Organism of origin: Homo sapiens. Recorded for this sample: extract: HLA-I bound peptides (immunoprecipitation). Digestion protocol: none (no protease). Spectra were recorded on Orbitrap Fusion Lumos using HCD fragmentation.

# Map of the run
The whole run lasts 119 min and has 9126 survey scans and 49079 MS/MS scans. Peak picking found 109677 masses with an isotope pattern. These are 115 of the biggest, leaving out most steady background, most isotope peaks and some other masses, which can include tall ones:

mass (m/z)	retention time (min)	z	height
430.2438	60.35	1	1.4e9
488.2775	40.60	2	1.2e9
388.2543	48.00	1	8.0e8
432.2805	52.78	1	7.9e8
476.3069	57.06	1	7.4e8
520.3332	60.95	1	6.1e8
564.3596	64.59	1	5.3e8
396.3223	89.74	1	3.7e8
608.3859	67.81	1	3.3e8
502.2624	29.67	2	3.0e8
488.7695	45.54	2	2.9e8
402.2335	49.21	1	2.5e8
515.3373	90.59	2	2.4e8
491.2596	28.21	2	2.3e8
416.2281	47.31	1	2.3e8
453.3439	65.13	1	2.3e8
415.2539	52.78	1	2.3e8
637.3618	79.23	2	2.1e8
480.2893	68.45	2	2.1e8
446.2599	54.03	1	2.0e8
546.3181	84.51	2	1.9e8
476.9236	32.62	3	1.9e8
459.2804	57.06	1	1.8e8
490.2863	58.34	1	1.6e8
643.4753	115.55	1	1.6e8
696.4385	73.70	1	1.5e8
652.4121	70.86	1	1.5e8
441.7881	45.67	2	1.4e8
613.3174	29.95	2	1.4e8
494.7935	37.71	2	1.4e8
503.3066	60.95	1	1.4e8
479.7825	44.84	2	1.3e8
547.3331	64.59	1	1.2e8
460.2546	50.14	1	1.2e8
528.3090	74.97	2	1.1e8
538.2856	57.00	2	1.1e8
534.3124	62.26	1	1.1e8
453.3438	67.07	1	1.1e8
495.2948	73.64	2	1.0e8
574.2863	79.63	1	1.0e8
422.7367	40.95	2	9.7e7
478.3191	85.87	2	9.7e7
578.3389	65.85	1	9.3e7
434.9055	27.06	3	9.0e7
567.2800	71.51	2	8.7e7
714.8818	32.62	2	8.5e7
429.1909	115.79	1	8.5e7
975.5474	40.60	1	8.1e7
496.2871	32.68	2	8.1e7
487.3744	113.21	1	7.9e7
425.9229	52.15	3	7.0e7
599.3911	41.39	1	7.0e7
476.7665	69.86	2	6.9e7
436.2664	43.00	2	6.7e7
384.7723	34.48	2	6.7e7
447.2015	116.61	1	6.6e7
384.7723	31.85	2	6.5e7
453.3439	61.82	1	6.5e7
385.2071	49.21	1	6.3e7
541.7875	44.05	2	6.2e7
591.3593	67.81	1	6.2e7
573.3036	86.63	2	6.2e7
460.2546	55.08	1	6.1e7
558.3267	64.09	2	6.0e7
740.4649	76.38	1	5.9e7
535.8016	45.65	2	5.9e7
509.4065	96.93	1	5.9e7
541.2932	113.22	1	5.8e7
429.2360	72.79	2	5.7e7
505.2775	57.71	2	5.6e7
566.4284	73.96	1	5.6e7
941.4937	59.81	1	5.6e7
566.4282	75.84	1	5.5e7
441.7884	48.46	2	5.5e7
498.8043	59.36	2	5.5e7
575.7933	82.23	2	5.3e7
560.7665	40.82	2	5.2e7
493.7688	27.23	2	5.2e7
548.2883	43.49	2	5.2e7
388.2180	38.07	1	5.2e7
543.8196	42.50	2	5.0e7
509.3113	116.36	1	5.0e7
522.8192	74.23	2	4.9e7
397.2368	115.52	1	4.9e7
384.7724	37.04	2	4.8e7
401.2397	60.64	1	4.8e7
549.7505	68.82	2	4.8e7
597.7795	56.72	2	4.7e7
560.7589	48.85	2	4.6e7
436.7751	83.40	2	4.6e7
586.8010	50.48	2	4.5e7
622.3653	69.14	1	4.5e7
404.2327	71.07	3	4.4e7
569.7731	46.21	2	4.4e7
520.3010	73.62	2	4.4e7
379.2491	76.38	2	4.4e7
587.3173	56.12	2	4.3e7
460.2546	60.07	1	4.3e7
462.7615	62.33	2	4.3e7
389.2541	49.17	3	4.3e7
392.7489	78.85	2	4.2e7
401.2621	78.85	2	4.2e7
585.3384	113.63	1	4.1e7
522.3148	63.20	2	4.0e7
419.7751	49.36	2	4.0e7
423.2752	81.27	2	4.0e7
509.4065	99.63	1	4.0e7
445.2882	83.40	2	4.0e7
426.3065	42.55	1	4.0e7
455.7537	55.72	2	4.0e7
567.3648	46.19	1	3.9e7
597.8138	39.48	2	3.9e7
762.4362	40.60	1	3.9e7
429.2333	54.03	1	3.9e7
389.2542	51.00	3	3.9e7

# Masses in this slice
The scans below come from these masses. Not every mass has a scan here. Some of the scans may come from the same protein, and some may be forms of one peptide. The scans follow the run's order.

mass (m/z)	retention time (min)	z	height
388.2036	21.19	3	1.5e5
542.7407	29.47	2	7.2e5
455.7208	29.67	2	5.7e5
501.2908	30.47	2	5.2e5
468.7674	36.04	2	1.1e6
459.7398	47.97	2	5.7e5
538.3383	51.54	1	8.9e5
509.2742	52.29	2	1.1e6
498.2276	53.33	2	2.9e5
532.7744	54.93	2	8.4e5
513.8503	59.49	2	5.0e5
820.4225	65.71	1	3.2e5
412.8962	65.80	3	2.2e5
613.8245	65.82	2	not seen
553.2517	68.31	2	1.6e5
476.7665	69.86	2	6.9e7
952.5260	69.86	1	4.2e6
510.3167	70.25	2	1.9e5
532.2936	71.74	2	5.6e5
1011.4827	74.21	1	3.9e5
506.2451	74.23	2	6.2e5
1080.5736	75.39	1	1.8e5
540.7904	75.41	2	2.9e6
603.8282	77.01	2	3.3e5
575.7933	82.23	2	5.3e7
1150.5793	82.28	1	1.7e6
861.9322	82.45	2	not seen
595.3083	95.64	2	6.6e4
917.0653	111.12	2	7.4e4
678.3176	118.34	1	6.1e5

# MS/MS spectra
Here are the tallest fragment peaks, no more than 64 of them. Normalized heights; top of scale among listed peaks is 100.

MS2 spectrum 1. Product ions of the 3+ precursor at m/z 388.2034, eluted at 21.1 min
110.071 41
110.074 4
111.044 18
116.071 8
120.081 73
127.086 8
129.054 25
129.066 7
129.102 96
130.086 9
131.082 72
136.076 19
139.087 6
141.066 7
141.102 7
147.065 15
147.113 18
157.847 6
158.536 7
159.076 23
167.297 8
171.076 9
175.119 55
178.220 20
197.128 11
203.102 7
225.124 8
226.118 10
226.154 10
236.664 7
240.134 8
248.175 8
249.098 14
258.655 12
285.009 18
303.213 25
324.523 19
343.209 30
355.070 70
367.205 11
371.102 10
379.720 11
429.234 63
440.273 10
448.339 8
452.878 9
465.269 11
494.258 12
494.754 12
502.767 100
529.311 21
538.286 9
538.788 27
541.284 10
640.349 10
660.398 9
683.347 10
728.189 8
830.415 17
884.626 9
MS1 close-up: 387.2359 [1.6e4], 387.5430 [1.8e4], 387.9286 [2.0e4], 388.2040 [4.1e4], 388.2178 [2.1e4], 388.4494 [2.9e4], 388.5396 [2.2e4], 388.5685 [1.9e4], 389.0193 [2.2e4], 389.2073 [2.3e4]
Peaks accounted for:
mz,ion
120.081,imm F
131.082,a2
141.066,b2-H2O
159.076,b2
175.119,y1
303.213,y2
343.209,y5^2+
429.234,y7^2+
494.258,y8-NH3^2+
502.767,y8^2+
529.311,y4
538.286,y9^2+
Sequence: SAFGDRPEKR (0.99)
From: Protein transport protein Sec16A (SEC16A, O15027)

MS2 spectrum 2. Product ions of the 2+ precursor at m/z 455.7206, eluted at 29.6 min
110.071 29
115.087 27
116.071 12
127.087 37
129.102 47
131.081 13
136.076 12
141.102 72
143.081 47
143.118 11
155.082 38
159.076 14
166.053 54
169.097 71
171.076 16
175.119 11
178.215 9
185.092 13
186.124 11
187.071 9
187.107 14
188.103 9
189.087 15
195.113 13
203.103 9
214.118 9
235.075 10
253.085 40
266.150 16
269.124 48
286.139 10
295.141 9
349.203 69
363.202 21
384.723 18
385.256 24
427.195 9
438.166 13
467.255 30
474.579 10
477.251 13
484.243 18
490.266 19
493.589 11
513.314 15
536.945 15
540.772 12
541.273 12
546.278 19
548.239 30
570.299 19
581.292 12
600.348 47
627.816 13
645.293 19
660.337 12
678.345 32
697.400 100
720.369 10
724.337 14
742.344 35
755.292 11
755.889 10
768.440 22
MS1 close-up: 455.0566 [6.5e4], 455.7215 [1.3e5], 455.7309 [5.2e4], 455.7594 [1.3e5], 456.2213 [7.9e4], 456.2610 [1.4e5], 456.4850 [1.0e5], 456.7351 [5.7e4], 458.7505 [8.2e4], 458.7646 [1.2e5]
Peaks accounted for:
mz,ion
141.102,a2
166.053,y1
169.097,b2
189.087,y2-CH4SO
235.075,y2-H2O
253.085,y2
266.150,b3
286.139,internal-PTS
363.202,b4
484.243,y5-CH4SO
490.266,internal-PPPPT
548.239,y5
581.292,y6-CH4SO
645.293,y6
678.345,y7-CH4SO
724.337,y7-H2O
742.344,y7
Sequence: APPPPPTSM[Oxidation] (0.99)
From: Protein transport protein Sec16A (SEC16A, O15027)

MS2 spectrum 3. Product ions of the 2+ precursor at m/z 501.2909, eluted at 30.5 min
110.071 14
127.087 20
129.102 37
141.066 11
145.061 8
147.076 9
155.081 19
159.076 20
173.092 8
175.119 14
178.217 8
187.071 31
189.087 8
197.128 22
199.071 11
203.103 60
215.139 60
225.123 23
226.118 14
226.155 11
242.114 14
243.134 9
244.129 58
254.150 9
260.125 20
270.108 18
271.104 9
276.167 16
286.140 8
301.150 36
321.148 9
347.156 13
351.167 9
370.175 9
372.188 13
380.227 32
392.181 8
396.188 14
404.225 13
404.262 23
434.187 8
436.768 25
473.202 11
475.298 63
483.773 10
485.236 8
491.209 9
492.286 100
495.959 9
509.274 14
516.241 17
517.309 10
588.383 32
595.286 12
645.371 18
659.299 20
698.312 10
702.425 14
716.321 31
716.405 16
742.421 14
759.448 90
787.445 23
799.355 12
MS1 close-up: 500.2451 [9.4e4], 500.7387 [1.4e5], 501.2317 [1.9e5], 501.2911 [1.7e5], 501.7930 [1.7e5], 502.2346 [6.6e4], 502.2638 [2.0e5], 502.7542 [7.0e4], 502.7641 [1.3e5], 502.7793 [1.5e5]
Peaks accounted for:
mz,ion
175.119,y1
215.139,a2
225.123,b2-H2O
243.134,b2
276.167,y2
380.227,y7^2+
396.188,b4-H2O
404.262,y3
436.768,y8^2+
475.298,y4
492.286,p-H2O^2+
509.274,b5-H2O
588.383,y5
702.425,y6
742.421,y7-NH3
759.448,y7
Sequence: ELGNIAKTR (0.99)
From: Guanine deaminase (GDA, Q9Y2T3)

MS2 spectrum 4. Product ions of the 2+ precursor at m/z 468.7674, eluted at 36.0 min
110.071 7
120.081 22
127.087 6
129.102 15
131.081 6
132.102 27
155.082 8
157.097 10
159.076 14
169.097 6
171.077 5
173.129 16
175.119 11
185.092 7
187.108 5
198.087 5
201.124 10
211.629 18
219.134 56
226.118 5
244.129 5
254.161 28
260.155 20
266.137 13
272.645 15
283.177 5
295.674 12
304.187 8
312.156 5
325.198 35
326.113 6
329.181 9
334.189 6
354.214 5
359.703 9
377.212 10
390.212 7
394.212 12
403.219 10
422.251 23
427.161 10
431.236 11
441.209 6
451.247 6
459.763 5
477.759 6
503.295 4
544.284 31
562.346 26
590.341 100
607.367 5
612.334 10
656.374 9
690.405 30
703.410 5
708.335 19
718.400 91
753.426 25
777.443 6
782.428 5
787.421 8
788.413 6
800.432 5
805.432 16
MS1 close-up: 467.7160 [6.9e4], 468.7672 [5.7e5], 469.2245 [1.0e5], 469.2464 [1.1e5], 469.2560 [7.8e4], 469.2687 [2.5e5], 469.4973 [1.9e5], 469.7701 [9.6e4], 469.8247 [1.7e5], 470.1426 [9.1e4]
Peaks accounted for:
mz,ion
132.102,y1
169.097,internal-PA
201.124,y2-H2O
211.629,b4^2+
219.134,y2
254.161,b2
260.155,b5^2+
295.674,b6^2+
325.198,b3
329.181,y3-H2O
359.703,b7^2+
394.212,b8-H2O^2+
403.219,b8^2+
422.251,b4
459.763,p-H2O^2+
562.346,a6
590.341,b6
612.334,y6
690.405,a7
718.400,b7
787.421,b8-H2O
805.432,b8
Sequence: RPAPPAQSL (0.99)
From: Epsin-2 (EPN2, O95208)

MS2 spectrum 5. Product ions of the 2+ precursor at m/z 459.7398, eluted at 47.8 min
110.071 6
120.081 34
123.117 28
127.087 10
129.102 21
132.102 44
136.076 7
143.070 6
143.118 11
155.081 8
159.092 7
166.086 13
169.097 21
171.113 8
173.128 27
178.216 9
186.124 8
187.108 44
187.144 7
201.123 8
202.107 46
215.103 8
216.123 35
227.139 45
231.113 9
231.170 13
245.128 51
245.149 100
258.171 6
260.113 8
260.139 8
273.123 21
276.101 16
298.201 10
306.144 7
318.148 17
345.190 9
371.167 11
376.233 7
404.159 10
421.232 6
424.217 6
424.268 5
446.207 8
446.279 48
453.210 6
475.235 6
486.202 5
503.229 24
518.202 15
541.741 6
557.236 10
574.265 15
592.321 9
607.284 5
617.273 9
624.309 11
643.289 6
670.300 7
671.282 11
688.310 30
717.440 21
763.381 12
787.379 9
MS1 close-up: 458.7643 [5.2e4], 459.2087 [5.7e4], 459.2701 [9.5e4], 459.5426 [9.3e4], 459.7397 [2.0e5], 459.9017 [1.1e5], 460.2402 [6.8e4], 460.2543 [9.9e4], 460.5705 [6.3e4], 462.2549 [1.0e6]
Peaks accounted for:
mz,ion
132.102,y1
143.118,a2
171.113,b2
231.170,y2
318.148,b3
371.167,internal-QGAN
404.159,internal-M[Oxidation]QGA
446.207,b4
475.235,a5
486.202,b5-NH3
503.229,b5
557.236,b6-NH3
574.265,b6
624.309,b7-CH4SO
670.300,b7-H2O
671.282,b7-NH3
688.310,b7
787.379,b8
Sequence: AVM[Oxidation]QGANVL (0.99)
From: DAZ-associated protein 2 (DAZAP2, Q15038)

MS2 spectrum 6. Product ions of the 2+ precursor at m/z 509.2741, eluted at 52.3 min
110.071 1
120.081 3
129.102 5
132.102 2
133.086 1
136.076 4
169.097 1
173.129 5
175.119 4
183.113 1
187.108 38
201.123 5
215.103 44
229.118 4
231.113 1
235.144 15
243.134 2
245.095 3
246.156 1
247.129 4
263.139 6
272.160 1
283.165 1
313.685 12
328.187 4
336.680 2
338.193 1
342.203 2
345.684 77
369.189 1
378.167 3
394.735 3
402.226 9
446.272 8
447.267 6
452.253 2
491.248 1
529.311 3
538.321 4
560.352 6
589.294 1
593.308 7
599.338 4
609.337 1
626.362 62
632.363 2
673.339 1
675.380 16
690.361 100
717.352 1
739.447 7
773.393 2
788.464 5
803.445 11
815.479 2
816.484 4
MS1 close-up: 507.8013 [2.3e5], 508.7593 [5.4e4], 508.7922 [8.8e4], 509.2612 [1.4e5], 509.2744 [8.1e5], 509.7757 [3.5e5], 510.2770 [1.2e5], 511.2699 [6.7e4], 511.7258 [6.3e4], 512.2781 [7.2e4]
Peaks accounted for:
mz,ion
173.129,internal-SL-CO
175.119,y1
183.113,internal-SL-H2O
187.108,a2
201.123,internal-SL
215.103,b2
245.095,internal-PM[Oxidation]
246.156,y2
272.160,internal-SLA
313.685,y6-CH4SO^2+
328.187,b3
336.680,y6-H2O^2+
345.684,y6^2+
402.226,y7^2+
446.272,y4
529.311,y5-CH4SO
593.308,y5
626.362,y6-CH4SO
673.339,y6-NH3
690.361,y6
739.447,y7-CH4SO
803.445,y7
Sequence: DVIPM[Oxidation]SLAR (0.99)
From: Cytochrome P450 2A6 (CYP2A6, P11509) (or a close relative)

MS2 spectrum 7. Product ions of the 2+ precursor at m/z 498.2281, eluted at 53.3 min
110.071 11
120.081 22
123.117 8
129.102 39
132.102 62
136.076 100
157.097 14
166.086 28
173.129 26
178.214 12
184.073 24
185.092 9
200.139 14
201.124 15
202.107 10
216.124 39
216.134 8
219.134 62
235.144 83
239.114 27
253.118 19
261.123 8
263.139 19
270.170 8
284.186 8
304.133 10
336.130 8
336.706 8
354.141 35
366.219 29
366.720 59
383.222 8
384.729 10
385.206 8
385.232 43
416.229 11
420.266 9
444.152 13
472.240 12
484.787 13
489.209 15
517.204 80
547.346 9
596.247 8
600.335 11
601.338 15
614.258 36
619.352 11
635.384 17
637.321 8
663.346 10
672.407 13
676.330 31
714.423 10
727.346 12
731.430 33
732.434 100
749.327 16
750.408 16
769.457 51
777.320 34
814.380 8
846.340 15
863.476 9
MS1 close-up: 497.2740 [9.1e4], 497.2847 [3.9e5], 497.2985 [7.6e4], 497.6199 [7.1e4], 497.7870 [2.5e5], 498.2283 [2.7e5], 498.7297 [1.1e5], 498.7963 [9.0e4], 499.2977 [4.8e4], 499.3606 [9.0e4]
Peaks accounted for:
mz,ion
110.071,imm H
132.102,y1
136.076,imm Y
201.124,y2-H2O
219.134,y2
239.114,b2
336.130,b3-H2O
354.141,b3
489.209,a4
517.204,b4
596.247,b5-H2O
614.258,b5
749.327,a6
777.320,b6
846.340,b7-H2O
Sequence: THDYPYSL (0.99)
From: Transmembrane protein 214 (TMEM214, Q6NUQ4)

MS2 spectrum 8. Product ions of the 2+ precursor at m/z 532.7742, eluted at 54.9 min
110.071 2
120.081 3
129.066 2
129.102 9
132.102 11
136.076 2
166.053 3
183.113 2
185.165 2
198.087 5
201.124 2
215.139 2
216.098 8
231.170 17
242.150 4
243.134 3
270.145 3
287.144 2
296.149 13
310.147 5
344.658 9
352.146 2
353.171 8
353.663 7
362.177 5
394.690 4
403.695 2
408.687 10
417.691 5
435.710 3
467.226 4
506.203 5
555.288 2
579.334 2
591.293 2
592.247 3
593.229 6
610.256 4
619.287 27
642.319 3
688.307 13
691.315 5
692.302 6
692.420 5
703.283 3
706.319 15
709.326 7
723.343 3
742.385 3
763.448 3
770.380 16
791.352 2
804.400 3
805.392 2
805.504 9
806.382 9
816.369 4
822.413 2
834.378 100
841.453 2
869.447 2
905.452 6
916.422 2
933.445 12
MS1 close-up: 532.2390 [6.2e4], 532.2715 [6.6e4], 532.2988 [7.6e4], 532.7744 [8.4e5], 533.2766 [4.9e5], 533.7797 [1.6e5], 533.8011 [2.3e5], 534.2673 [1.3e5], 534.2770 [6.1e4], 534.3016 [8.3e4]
Peaks accounted for:
mz,ion
132.102,y1
183.113,internal-SL-H2O
198.087,internal-SQ-H2O
201.124,internal-SL
216.098,internal-SQ
231.170,y2
310.147,b5^2+
344.658,b6-H2O^2+
353.663,b6^2+
408.687,b7-H2O^2+
417.691,b7^2+
467.226,b8^2+
506.203,b4
555.288,b5-CH4SO
591.293,a5
619.287,b5
642.319,b6-CH4SO
688.307,b6-H2O
706.319,b6
770.380,b7-CH4SO
806.382,a7
816.369,b7-H2O
834.378,b7
869.447,b8-CH4SO
905.452,a8
916.422,b8-NH3
933.445,b8
Sequence: M[Oxidation]RDSLSQVL (0.99)
From: Biogenesis of lysosome-related organelles complex 1 subunit 5 (BLOC1S5, Q8TDH9)

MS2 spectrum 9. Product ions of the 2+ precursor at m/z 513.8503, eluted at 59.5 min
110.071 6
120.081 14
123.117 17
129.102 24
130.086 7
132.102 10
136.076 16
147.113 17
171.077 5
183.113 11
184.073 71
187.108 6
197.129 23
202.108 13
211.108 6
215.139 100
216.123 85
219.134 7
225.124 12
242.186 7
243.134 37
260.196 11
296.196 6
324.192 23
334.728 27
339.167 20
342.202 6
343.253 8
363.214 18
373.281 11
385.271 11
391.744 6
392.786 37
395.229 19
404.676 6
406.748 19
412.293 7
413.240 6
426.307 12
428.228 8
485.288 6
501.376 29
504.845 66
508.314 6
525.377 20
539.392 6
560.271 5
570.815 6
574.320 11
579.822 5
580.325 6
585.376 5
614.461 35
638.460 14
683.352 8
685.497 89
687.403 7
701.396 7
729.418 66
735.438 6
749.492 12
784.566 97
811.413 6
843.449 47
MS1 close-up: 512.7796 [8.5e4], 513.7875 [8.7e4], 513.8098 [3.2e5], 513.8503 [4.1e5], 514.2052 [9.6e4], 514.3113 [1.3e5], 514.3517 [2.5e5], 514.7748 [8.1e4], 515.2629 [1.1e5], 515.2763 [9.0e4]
Peaks accounted for:
mz,ion
129.102,y1-H2O
130.086,y1-NH3
147.113,y1
215.139,a2
225.124,b2-H2O
242.186,y2-H2O
243.134,b2
260.196,y2
324.192,b3-H2O
342.202,b3
343.253,y6^2+
373.281,y3
392.786,y7^2+
395.229,b4-H2O
412.293,internal-VAIK
413.240,b4
426.307,internal-AIKI
501.376,y4
504.845,p-H2O^2+
508.314,b5-H2O
614.461,y5
685.497,y6
749.492,b7-H2O
784.566,y7
Sequence: EIVAIKILK (0.60); or ELVAIKIIK (0.35)
These differ only by I and L, which have the same mass.
From: Homeodomain-interacting protein kinase 1 (HIPK1, Q86Z02) (or a close relative)

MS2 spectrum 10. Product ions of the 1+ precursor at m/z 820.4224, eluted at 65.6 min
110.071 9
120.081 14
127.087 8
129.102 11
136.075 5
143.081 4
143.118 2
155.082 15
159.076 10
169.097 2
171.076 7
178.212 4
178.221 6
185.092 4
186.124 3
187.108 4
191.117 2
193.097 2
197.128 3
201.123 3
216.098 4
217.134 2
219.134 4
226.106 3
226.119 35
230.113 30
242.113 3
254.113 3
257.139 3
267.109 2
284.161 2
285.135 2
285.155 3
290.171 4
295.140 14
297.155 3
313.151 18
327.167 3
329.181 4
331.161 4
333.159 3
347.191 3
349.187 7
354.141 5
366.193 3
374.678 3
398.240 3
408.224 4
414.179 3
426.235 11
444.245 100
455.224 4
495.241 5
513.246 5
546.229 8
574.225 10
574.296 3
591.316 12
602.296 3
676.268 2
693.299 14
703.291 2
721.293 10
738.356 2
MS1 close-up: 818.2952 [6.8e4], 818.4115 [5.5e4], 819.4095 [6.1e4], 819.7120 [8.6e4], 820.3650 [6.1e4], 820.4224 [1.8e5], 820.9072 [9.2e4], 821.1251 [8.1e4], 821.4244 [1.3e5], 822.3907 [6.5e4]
Peaks accounted for:
mz,ion
120.081,imm F
127.087,internal-PG-CO
143.081,internal-AA
155.082,internal-PG
159.076,b2
201.123,y2-H2O
216.098,internal-GAS
219.134,y2
226.119,internal-PGA
230.113,b3
290.171,y3
313.151,internal-PGAS
329.181,y4-H2O
347.191,y4
426.235,y5-H2O
444.245,y5
513.246,b6-H2O
574.296,a7
591.316,y6
602.296,b7
Sequence: SAAFPGASL (0.99)
From: DAZ-associated protein 2 (DAZAP2, Q15038)

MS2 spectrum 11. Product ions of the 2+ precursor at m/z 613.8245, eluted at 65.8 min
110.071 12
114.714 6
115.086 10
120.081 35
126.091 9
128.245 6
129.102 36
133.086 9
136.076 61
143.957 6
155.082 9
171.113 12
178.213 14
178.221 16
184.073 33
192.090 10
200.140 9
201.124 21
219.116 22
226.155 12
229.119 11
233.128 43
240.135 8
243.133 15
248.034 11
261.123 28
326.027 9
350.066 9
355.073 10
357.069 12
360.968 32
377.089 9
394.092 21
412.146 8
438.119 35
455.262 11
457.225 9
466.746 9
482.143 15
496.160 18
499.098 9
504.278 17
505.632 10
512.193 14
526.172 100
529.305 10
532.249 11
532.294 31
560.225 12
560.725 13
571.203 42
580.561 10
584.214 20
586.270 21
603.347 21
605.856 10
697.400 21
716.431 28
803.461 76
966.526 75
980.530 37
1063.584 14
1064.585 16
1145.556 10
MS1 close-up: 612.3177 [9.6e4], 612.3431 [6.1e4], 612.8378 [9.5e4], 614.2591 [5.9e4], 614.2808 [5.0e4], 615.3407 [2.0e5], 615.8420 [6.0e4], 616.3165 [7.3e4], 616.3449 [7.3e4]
Peaks accounted for:
mz,ion
136.076,imm Y
233.128,a2
243.133,y2-H2O
261.123,b2
504.278,y4
532.294,y9^2+
603.347,y5
716.431,y6
803.461,y7
966.526,y8
1063.584,y9
1064.585,y9 13C
Sequence: YPYSLVSREL (0.99)
From: Transmembrane protein 214 (TMEM214, Q6NUQ4)

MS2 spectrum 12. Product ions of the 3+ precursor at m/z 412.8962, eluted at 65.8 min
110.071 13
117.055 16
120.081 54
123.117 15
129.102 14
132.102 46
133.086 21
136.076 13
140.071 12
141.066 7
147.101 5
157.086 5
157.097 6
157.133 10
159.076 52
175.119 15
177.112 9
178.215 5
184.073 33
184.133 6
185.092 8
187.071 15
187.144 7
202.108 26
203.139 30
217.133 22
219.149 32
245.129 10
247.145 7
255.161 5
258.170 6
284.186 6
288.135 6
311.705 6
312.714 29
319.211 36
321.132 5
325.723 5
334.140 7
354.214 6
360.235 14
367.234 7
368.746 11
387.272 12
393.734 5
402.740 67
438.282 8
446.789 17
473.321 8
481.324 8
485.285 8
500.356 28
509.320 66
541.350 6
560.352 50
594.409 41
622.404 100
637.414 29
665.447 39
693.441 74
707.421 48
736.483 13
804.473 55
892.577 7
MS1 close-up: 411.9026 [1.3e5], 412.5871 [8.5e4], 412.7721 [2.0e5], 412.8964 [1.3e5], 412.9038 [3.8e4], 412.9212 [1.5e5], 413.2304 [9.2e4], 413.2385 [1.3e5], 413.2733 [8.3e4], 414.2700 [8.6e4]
Peaks accounted for:
mz,ion
120.081,imm F
159.076,a2
175.119,y1
187.071,b2
334.140,b3
354.214,y6^2+
360.235,y3
393.734,y7-H2O^2+
402.740,y7^2+
473.321,y4
560.352,y5
707.421,y6
804.473,y7
Sequence: DAFVPFSIGKR (0.99)
From: Cytochrome P450 2A6 (CYP2A6, P11509) (or a close relative)

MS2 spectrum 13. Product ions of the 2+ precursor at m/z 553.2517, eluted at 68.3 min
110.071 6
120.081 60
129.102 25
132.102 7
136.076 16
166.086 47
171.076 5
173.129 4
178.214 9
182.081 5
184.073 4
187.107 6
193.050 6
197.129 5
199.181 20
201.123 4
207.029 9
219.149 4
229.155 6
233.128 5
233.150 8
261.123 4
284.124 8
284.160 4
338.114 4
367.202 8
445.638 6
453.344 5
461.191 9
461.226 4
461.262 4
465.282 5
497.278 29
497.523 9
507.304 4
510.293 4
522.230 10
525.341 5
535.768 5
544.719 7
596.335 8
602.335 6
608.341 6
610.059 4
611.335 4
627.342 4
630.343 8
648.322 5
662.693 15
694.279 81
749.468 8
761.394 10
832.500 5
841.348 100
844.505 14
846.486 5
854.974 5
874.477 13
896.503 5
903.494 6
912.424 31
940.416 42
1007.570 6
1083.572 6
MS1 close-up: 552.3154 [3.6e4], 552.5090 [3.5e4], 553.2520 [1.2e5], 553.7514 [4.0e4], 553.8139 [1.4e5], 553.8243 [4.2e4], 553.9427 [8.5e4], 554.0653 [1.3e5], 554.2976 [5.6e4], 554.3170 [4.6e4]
Peaks accounted for:
mz,ion
120.081,imm F
136.076,imm Y
166.086,y1
522.230,b4
694.279,b6
841.348,b7
912.424,a8
940.416,b8
Sequence: RSYDGDFVF (0.95)
From: Protein O-mannosyl-transferase TMTC4 (TMTC4, Q5T4D3)

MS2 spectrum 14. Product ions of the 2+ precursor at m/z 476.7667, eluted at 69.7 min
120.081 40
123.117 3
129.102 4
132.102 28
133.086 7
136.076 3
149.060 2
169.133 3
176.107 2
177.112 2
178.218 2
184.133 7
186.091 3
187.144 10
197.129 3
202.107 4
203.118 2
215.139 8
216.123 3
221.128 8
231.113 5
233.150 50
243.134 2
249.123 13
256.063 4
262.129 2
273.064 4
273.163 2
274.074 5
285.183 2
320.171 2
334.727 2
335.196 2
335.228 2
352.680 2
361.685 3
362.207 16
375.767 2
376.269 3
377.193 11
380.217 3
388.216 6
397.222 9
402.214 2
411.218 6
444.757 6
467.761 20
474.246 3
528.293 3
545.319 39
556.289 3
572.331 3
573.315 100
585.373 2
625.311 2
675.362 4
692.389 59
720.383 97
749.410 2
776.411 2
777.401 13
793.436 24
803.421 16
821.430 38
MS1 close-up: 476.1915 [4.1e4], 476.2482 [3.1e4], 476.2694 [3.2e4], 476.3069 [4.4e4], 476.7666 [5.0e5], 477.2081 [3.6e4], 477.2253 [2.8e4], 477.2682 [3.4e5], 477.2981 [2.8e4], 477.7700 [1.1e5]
Peaks accounted for:
mz,ion
120.081,imm F
132.102,y1
136.076,imm Y
169.133,internal-PV-CO
197.129,internal-PV
215.139,y2-H2O
221.128,internal-FT-CO
231.113,internal-FT-H2O
233.150,y2
249.123,internal-FT
320.171,b2
362.207,y3-H2O
377.193,b3
380.217,y3
402.214,b7-H2O^2+
411.218,b7^2+
467.761,p-H2O^2+
474.246,b4
545.319,a5
556.289,b5-NH3
573.315,b5
692.389,a6
720.383,b6
793.436,a7
803.421,b7-H2O
821.430,b7
Sequence: RYGPVFTI (0.99)
From: Cytochrome P450 2A6 (CYP2A6, P11509) (or a close relative)

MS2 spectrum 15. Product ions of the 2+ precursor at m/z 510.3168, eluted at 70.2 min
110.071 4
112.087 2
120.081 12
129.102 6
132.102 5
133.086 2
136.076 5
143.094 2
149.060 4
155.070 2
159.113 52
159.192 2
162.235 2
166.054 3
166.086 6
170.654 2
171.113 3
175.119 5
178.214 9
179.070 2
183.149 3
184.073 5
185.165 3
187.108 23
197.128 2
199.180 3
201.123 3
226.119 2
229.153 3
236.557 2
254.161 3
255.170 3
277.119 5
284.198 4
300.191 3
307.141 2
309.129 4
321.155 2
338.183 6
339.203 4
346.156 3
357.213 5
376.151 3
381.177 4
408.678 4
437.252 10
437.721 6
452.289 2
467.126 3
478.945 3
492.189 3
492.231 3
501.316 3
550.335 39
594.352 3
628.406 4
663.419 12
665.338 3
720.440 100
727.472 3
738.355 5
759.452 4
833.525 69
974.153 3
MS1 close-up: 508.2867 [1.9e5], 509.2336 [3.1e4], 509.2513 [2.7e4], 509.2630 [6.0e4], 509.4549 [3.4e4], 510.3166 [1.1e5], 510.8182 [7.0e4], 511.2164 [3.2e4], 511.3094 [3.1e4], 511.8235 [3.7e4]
Peaks accounted for:
mz,ion
112.087,imm R-NH3
136.076,imm Y
159.113,a2
171.113,internal-IG
175.119,y1
187.108,b2
284.198,internal-IGI
300.191,b3
321.155,y2-NH3
338.183,y2
339.203,b4-H2O
357.213,b4
437.252,y3
452.289,b5-H2O
501.316,p-H2O^2+
550.335,y4
663.419,y5
720.440,y6
833.525,y7
Sequence: SVIGIIVYR (0.99)
From: Anoctamin-6 (ANO6, Q4KMQ2)

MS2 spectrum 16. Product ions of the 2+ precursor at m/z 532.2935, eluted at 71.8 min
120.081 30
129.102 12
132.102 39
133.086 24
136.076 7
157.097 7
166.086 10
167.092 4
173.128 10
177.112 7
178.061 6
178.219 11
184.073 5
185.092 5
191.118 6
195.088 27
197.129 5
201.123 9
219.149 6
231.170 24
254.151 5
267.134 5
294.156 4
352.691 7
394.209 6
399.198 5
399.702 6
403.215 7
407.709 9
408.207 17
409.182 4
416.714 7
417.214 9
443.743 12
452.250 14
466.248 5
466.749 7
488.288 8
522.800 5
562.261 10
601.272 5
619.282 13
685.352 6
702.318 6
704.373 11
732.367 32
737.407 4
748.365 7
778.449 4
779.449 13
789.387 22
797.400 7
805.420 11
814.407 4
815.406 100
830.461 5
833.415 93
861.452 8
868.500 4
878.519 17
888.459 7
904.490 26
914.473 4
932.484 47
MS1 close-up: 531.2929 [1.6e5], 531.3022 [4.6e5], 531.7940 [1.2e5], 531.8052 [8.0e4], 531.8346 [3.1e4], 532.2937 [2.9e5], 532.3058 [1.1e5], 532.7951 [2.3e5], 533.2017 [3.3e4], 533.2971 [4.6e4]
Peaks accounted for:
mz,ion
120.081,imm F
132.102,y1
173.128,internal-TV-CO
201.123,internal-TV
231.170,y2
408.207,b7-H2O^2+
417.214,b7^2+
466.749,b8^2+
562.261,b4
601.272,b5-H2O
619.282,b5
704.373,a6
732.367,b6
805.420,a7
815.406,b7-H2O
833.415,b7
904.490,a8
914.473,b8-H2O
932.484,b8
Sequence: ERFEGLTVL (0.98)
From: Prolyl 3-hydroxylase 3 (P3H3, Q8IVL6)

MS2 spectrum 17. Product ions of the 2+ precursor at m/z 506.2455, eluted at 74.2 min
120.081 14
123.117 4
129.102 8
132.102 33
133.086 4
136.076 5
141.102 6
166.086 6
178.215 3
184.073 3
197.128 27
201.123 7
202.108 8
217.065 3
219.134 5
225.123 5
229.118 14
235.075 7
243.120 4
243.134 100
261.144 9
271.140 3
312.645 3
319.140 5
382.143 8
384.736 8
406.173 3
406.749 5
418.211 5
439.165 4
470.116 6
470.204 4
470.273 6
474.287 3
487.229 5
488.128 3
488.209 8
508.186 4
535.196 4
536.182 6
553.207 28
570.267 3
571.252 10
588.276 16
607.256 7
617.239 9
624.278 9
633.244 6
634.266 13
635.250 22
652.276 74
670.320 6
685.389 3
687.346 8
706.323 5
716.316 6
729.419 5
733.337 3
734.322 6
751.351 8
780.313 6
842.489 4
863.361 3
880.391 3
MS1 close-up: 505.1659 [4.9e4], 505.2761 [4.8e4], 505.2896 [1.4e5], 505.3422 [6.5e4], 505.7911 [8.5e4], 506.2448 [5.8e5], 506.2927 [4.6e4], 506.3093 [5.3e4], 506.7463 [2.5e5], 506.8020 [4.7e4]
Peaks accounted for:
mz,ion
120.081,imm F
132.102,y1
201.123,internal-VE-CO
217.065,b2-H2O
229.118,internal-VE
235.075,b2
243.134,y2-H2O
261.144,y2
271.140,internal-GNV
319.140,internal-FGN
382.143,b3
406.173,internal-SFGN
418.211,internal-FGNV
439.165,b4
535.196,b5-H2O
536.182,b5-NH3
553.207,b5
588.276,b6-CH4SO
624.278,a6
634.266,b6-H2O
635.250,b6-NH3
652.276,b6
687.346,b7-CH4SO
733.337,b7-H2O
734.322,b7-NH3
751.351,b7
863.361,b8-NH3
880.391,b8
Sequence: M[Oxidation]SFGNVVEL (0.99)
From: Ras GTPase-activating protein-binding protein 2 (G3BP2, Q9UN86)

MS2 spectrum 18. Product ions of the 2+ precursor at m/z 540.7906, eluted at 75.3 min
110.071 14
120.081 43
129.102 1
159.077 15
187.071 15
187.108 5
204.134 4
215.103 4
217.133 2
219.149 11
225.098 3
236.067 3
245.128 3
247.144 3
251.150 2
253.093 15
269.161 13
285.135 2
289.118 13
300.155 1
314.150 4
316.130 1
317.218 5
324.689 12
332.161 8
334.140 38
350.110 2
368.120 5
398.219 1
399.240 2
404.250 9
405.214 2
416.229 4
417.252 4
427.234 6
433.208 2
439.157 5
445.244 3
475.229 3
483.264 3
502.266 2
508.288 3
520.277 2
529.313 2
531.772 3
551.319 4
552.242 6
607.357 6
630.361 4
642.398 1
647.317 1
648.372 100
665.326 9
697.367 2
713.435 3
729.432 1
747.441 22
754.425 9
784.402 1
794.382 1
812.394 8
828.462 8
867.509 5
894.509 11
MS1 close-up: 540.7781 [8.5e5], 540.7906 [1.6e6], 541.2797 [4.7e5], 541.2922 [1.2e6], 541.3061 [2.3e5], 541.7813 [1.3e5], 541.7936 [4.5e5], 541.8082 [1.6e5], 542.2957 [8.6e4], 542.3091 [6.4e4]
Against scan 12, the neutral mass is about 156.10 Da lighter. Shared peaks include scan 12's b2 and b3. Shifted by that mass: scan 12's y3 to 204.134 (y2 here), y4 to 317.218 (y3 here), y5 to 404.250 (y4 here), y6 to 551.319 (y5 here), y7 to 648.372 (y6 here).
Peaks accounted for:
mz,ion
120.081,imm F
129.102,y1-H2O
159.077,a2
187.071,b2
187.108,y2-NH3
204.134,y2
217.133,internal-PF-CO
219.149,internal-FV-CO
245.128,internal-PF
247.144,internal-FV
314.150,internal-PFS-H2O
316.130,b3-H2O
317.218,y3
324.689,y6^2+
332.161,internal-PFS
334.140,b3
404.250,y4
405.214,a4
433.208,b4
445.244,internal-PFSI
502.266,internal-PFSIG
551.319,y5
630.361,y6-H2O
648.372,y6
729.432,y7-H2O
747.441,y7
894.509,y8
Sequence: DAFVPFSIGK (0.99)
From: Cytochrome P450 2A6 (CYP2A6, P11509) (or a close relative)
Likely interfering peptide: DHDALLFHL/2 at m/z 540.78, with b2 253.093, y2 269.161, b3 368.120, y3 416.229, b4 439.157, y4 529.313, b5 552.242, y5 642.398, b6 665.326, y6 713.435, b7 812.394, y7 828.462

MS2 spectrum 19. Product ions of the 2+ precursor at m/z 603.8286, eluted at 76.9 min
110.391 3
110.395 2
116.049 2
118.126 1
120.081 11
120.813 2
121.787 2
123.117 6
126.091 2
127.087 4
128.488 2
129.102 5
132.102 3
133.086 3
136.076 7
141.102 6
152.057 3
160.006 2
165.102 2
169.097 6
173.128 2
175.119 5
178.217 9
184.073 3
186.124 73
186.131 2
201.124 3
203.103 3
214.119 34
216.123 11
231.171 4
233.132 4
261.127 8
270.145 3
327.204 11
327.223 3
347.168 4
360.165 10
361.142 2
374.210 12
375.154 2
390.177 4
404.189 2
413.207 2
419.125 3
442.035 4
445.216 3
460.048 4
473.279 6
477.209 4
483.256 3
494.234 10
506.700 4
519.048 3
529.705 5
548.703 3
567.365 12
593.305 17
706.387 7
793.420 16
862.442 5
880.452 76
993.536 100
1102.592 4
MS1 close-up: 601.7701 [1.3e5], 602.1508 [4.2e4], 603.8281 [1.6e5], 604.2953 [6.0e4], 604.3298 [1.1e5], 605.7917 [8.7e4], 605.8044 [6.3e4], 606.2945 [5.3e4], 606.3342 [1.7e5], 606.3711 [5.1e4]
Peaks accounted for:
mz,ion
120.081,imm F
173.128,internal-IS-CO
175.119,y1
186.124,a2
201.124,internal-IS
214.119,b2
327.204,b3
347.168,y3
477.209,y4-NH3
483.256,b5-H2O
494.234,y4
593.305,y5
706.387,y6
793.420,y7
862.442,y8-H2O
880.452,y8
993.536,y9
Sequence: NVISSIVFGDR (0.99)
From: Cytochrome P450 2A6 (CYP2A6, P11509) (or a close relative)

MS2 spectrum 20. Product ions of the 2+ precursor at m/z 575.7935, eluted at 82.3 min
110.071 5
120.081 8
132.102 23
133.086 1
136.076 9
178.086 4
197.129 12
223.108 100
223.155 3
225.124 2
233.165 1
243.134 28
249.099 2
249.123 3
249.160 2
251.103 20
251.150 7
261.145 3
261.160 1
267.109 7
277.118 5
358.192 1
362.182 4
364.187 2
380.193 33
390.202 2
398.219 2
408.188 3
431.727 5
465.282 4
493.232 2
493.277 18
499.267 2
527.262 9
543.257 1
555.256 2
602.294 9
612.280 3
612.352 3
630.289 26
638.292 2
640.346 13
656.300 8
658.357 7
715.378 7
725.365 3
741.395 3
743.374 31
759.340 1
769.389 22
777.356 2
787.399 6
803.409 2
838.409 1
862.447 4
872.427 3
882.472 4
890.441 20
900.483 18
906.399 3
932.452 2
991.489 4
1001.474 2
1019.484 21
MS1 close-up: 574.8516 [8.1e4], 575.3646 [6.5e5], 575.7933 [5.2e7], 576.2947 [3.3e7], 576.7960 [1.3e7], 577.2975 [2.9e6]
Peaks accounted for:
mz,ion
110.071,imm H
120.081,imm F
132.102,y1
136.076,imm Y
223.108,a2
223.155,internal-HI-CO
233.165,internal-IF-CO
243.134,y2-H2O
249.099,internal-EH-H2O
249.123,internal-FE-CO
251.103,b2
251.150,internal-HI
261.145,y2
261.160,internal-IF
267.109,internal-EH
277.118,internal-FE
362.182,internal-IEH-H2O
364.187,b3
380.193,internal-IEH
390.202,y3-H2O
398.219,internal-HIF
493.232,b4
493.277,internal-IEHI
527.262,internal-EHIF
543.257,internal-YIEH
602.294,a5
612.280,b5-H2O
630.289,b5
640.346,y5-H2O
658.357,y5
715.378,a6
725.365,b6-H2O
743.374,b6
769.389,y6-H2O
787.399,y6
862.447,a7
872.427,b7-H2O
882.472,y7-H2O
890.441,b7
900.483,y7
991.489,a8
1001.474,b8-H2O
1019.484,b8
Sequence: SYIEHIFEI (0.99)
From: Astrocytic phosphoprotein PEA-15 (PEA15, Q15121)

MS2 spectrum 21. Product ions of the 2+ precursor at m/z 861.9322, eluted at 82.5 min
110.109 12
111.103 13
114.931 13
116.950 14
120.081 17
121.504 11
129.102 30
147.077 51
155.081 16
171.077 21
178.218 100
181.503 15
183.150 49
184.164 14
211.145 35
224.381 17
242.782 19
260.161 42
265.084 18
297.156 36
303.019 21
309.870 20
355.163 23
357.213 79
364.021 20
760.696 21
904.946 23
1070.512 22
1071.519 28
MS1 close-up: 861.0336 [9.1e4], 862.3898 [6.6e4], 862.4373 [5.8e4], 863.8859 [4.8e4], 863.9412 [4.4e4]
Peaks accounted for: -
Sequence: no confident match

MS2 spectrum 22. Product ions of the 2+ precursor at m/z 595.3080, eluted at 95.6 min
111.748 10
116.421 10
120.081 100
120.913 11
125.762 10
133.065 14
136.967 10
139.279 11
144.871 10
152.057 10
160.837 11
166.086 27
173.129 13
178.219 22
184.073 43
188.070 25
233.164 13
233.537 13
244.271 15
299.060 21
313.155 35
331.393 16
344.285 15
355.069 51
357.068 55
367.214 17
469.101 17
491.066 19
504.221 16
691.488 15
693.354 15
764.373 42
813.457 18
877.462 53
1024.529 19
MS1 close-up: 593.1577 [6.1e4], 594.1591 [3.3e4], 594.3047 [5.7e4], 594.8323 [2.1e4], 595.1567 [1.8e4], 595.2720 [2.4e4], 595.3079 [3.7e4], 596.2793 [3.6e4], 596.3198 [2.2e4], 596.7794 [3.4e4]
Peaks accounted for:
mz,ion
120.081,imm F
166.086,y1
313.155,y2
504.221,b4
764.373,b6
813.457,b7-CH4SO
877.462,b7
1024.529,b8
Sequence: ARM[Oxidation]ELFLFF (0.90)
From: Cytochrome P450 2A6 (CYP2A6, P11509) (or a close relative)

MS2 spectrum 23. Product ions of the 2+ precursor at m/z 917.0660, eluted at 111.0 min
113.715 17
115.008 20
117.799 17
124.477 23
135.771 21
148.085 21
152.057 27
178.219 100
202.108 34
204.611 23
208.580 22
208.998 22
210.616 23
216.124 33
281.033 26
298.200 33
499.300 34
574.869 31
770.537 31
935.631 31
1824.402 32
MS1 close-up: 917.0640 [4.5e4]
Peaks accounted for: -
Sequence: not identified

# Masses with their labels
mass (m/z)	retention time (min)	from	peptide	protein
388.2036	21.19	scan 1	SAFGDRPEKR	SEC16A
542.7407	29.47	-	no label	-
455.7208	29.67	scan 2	APPPPPTSM[Oxidation]	SEC16A
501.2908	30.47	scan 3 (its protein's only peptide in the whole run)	ELGNIAKTR	GDA (rests on one peptide)
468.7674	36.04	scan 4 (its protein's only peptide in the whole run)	RPAPPAQSL	EPN2 (rests on one peptide)
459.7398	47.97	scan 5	AVM[Oxidation]QGANVL	DAZAP2
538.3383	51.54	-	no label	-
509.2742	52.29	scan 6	DVIPM[Oxidation]SLAR	CYP2A6 (or a close relative)
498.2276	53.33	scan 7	THDYPYSL	TMEM214
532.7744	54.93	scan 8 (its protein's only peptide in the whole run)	M[Oxidation]RDSLSQVL	BLOC1S5 (rests on one peptide)
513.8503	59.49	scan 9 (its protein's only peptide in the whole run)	EIVAIKILK (I or L uncertain)	HIPK1 (or a close relative) (rests on one peptide)
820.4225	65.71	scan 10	SAAFPGASL	DAZAP2
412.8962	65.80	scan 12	DAFVPFSIGKR	CYP2A6 (or a close relative)
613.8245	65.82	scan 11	YPYSLVSREL	TMEM214
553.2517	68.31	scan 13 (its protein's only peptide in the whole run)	RSYDGDFVF	TMTC4 (rests on one peptide)
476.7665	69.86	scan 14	RYGPVFTI	CYP2A6 (or a close relative)
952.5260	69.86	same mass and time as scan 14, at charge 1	RYGPVFTI	CYP2A6 (or a close relative)
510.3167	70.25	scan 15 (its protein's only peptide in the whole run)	SVIGIIVYR	ANO6 (rests on one peptide)
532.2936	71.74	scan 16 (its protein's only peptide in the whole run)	ERFEGLTVL	P3H3 (rests on one peptide)
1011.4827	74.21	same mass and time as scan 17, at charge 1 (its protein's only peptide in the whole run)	M[Oxidation]SFGNVVEL	G3BP2 (rests on one peptide)
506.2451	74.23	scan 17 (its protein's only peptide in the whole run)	M[Oxidation]SFGNVVEL	G3BP2 (rests on one peptide)
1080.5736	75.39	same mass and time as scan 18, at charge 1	DAFVPFSIGK	CYP2A6 (or a close relative)
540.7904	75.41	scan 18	DAFVPFSIGK	CYP2A6 (or a close relative)
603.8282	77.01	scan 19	NVISSIVFGDR	CYP2A6 (or a close relative)
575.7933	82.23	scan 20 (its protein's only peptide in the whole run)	SYIEHIFEI	PEA15 (rests on one peptide)
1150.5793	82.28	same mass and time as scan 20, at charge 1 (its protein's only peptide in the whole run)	SYIEHIFEI	PEA15 (rests on one peptide)
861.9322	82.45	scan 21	no label	-
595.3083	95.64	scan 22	ARM[Oxidation]ELFLFF	CYP2A6 (or a close relative)
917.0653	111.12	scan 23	no label	-
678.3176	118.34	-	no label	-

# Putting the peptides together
- Scans 1 and 2: 2 peptides of Protein transport protein Sec16A (SEC16A, O15027). These scans cover residues 1305-1314 and 2152-2160 of its 2357 residues.
- Scans 5 and 10: 2 peptides of DAZ-associated protein 2 (DAZAP2, Q15038). These scans cover residues 62-70 and 140-148 of its 168 residues.
- Scans 6, 12, 14, 18, 19 and 22: 6 peptides of Cytochrome P450 2A6 (CYP2A6, P11509). These scans cover residues 64-71, 180-190, 364-372, 427-437 and 445-453 of its 494 residues. Each could also come from a close relative.
- Scans 7 and 11: 2 peptides of Transmembrane protein 214 (TMEM214, Q6NUQ4). These scans cover residues 166-178 of its 689 residues.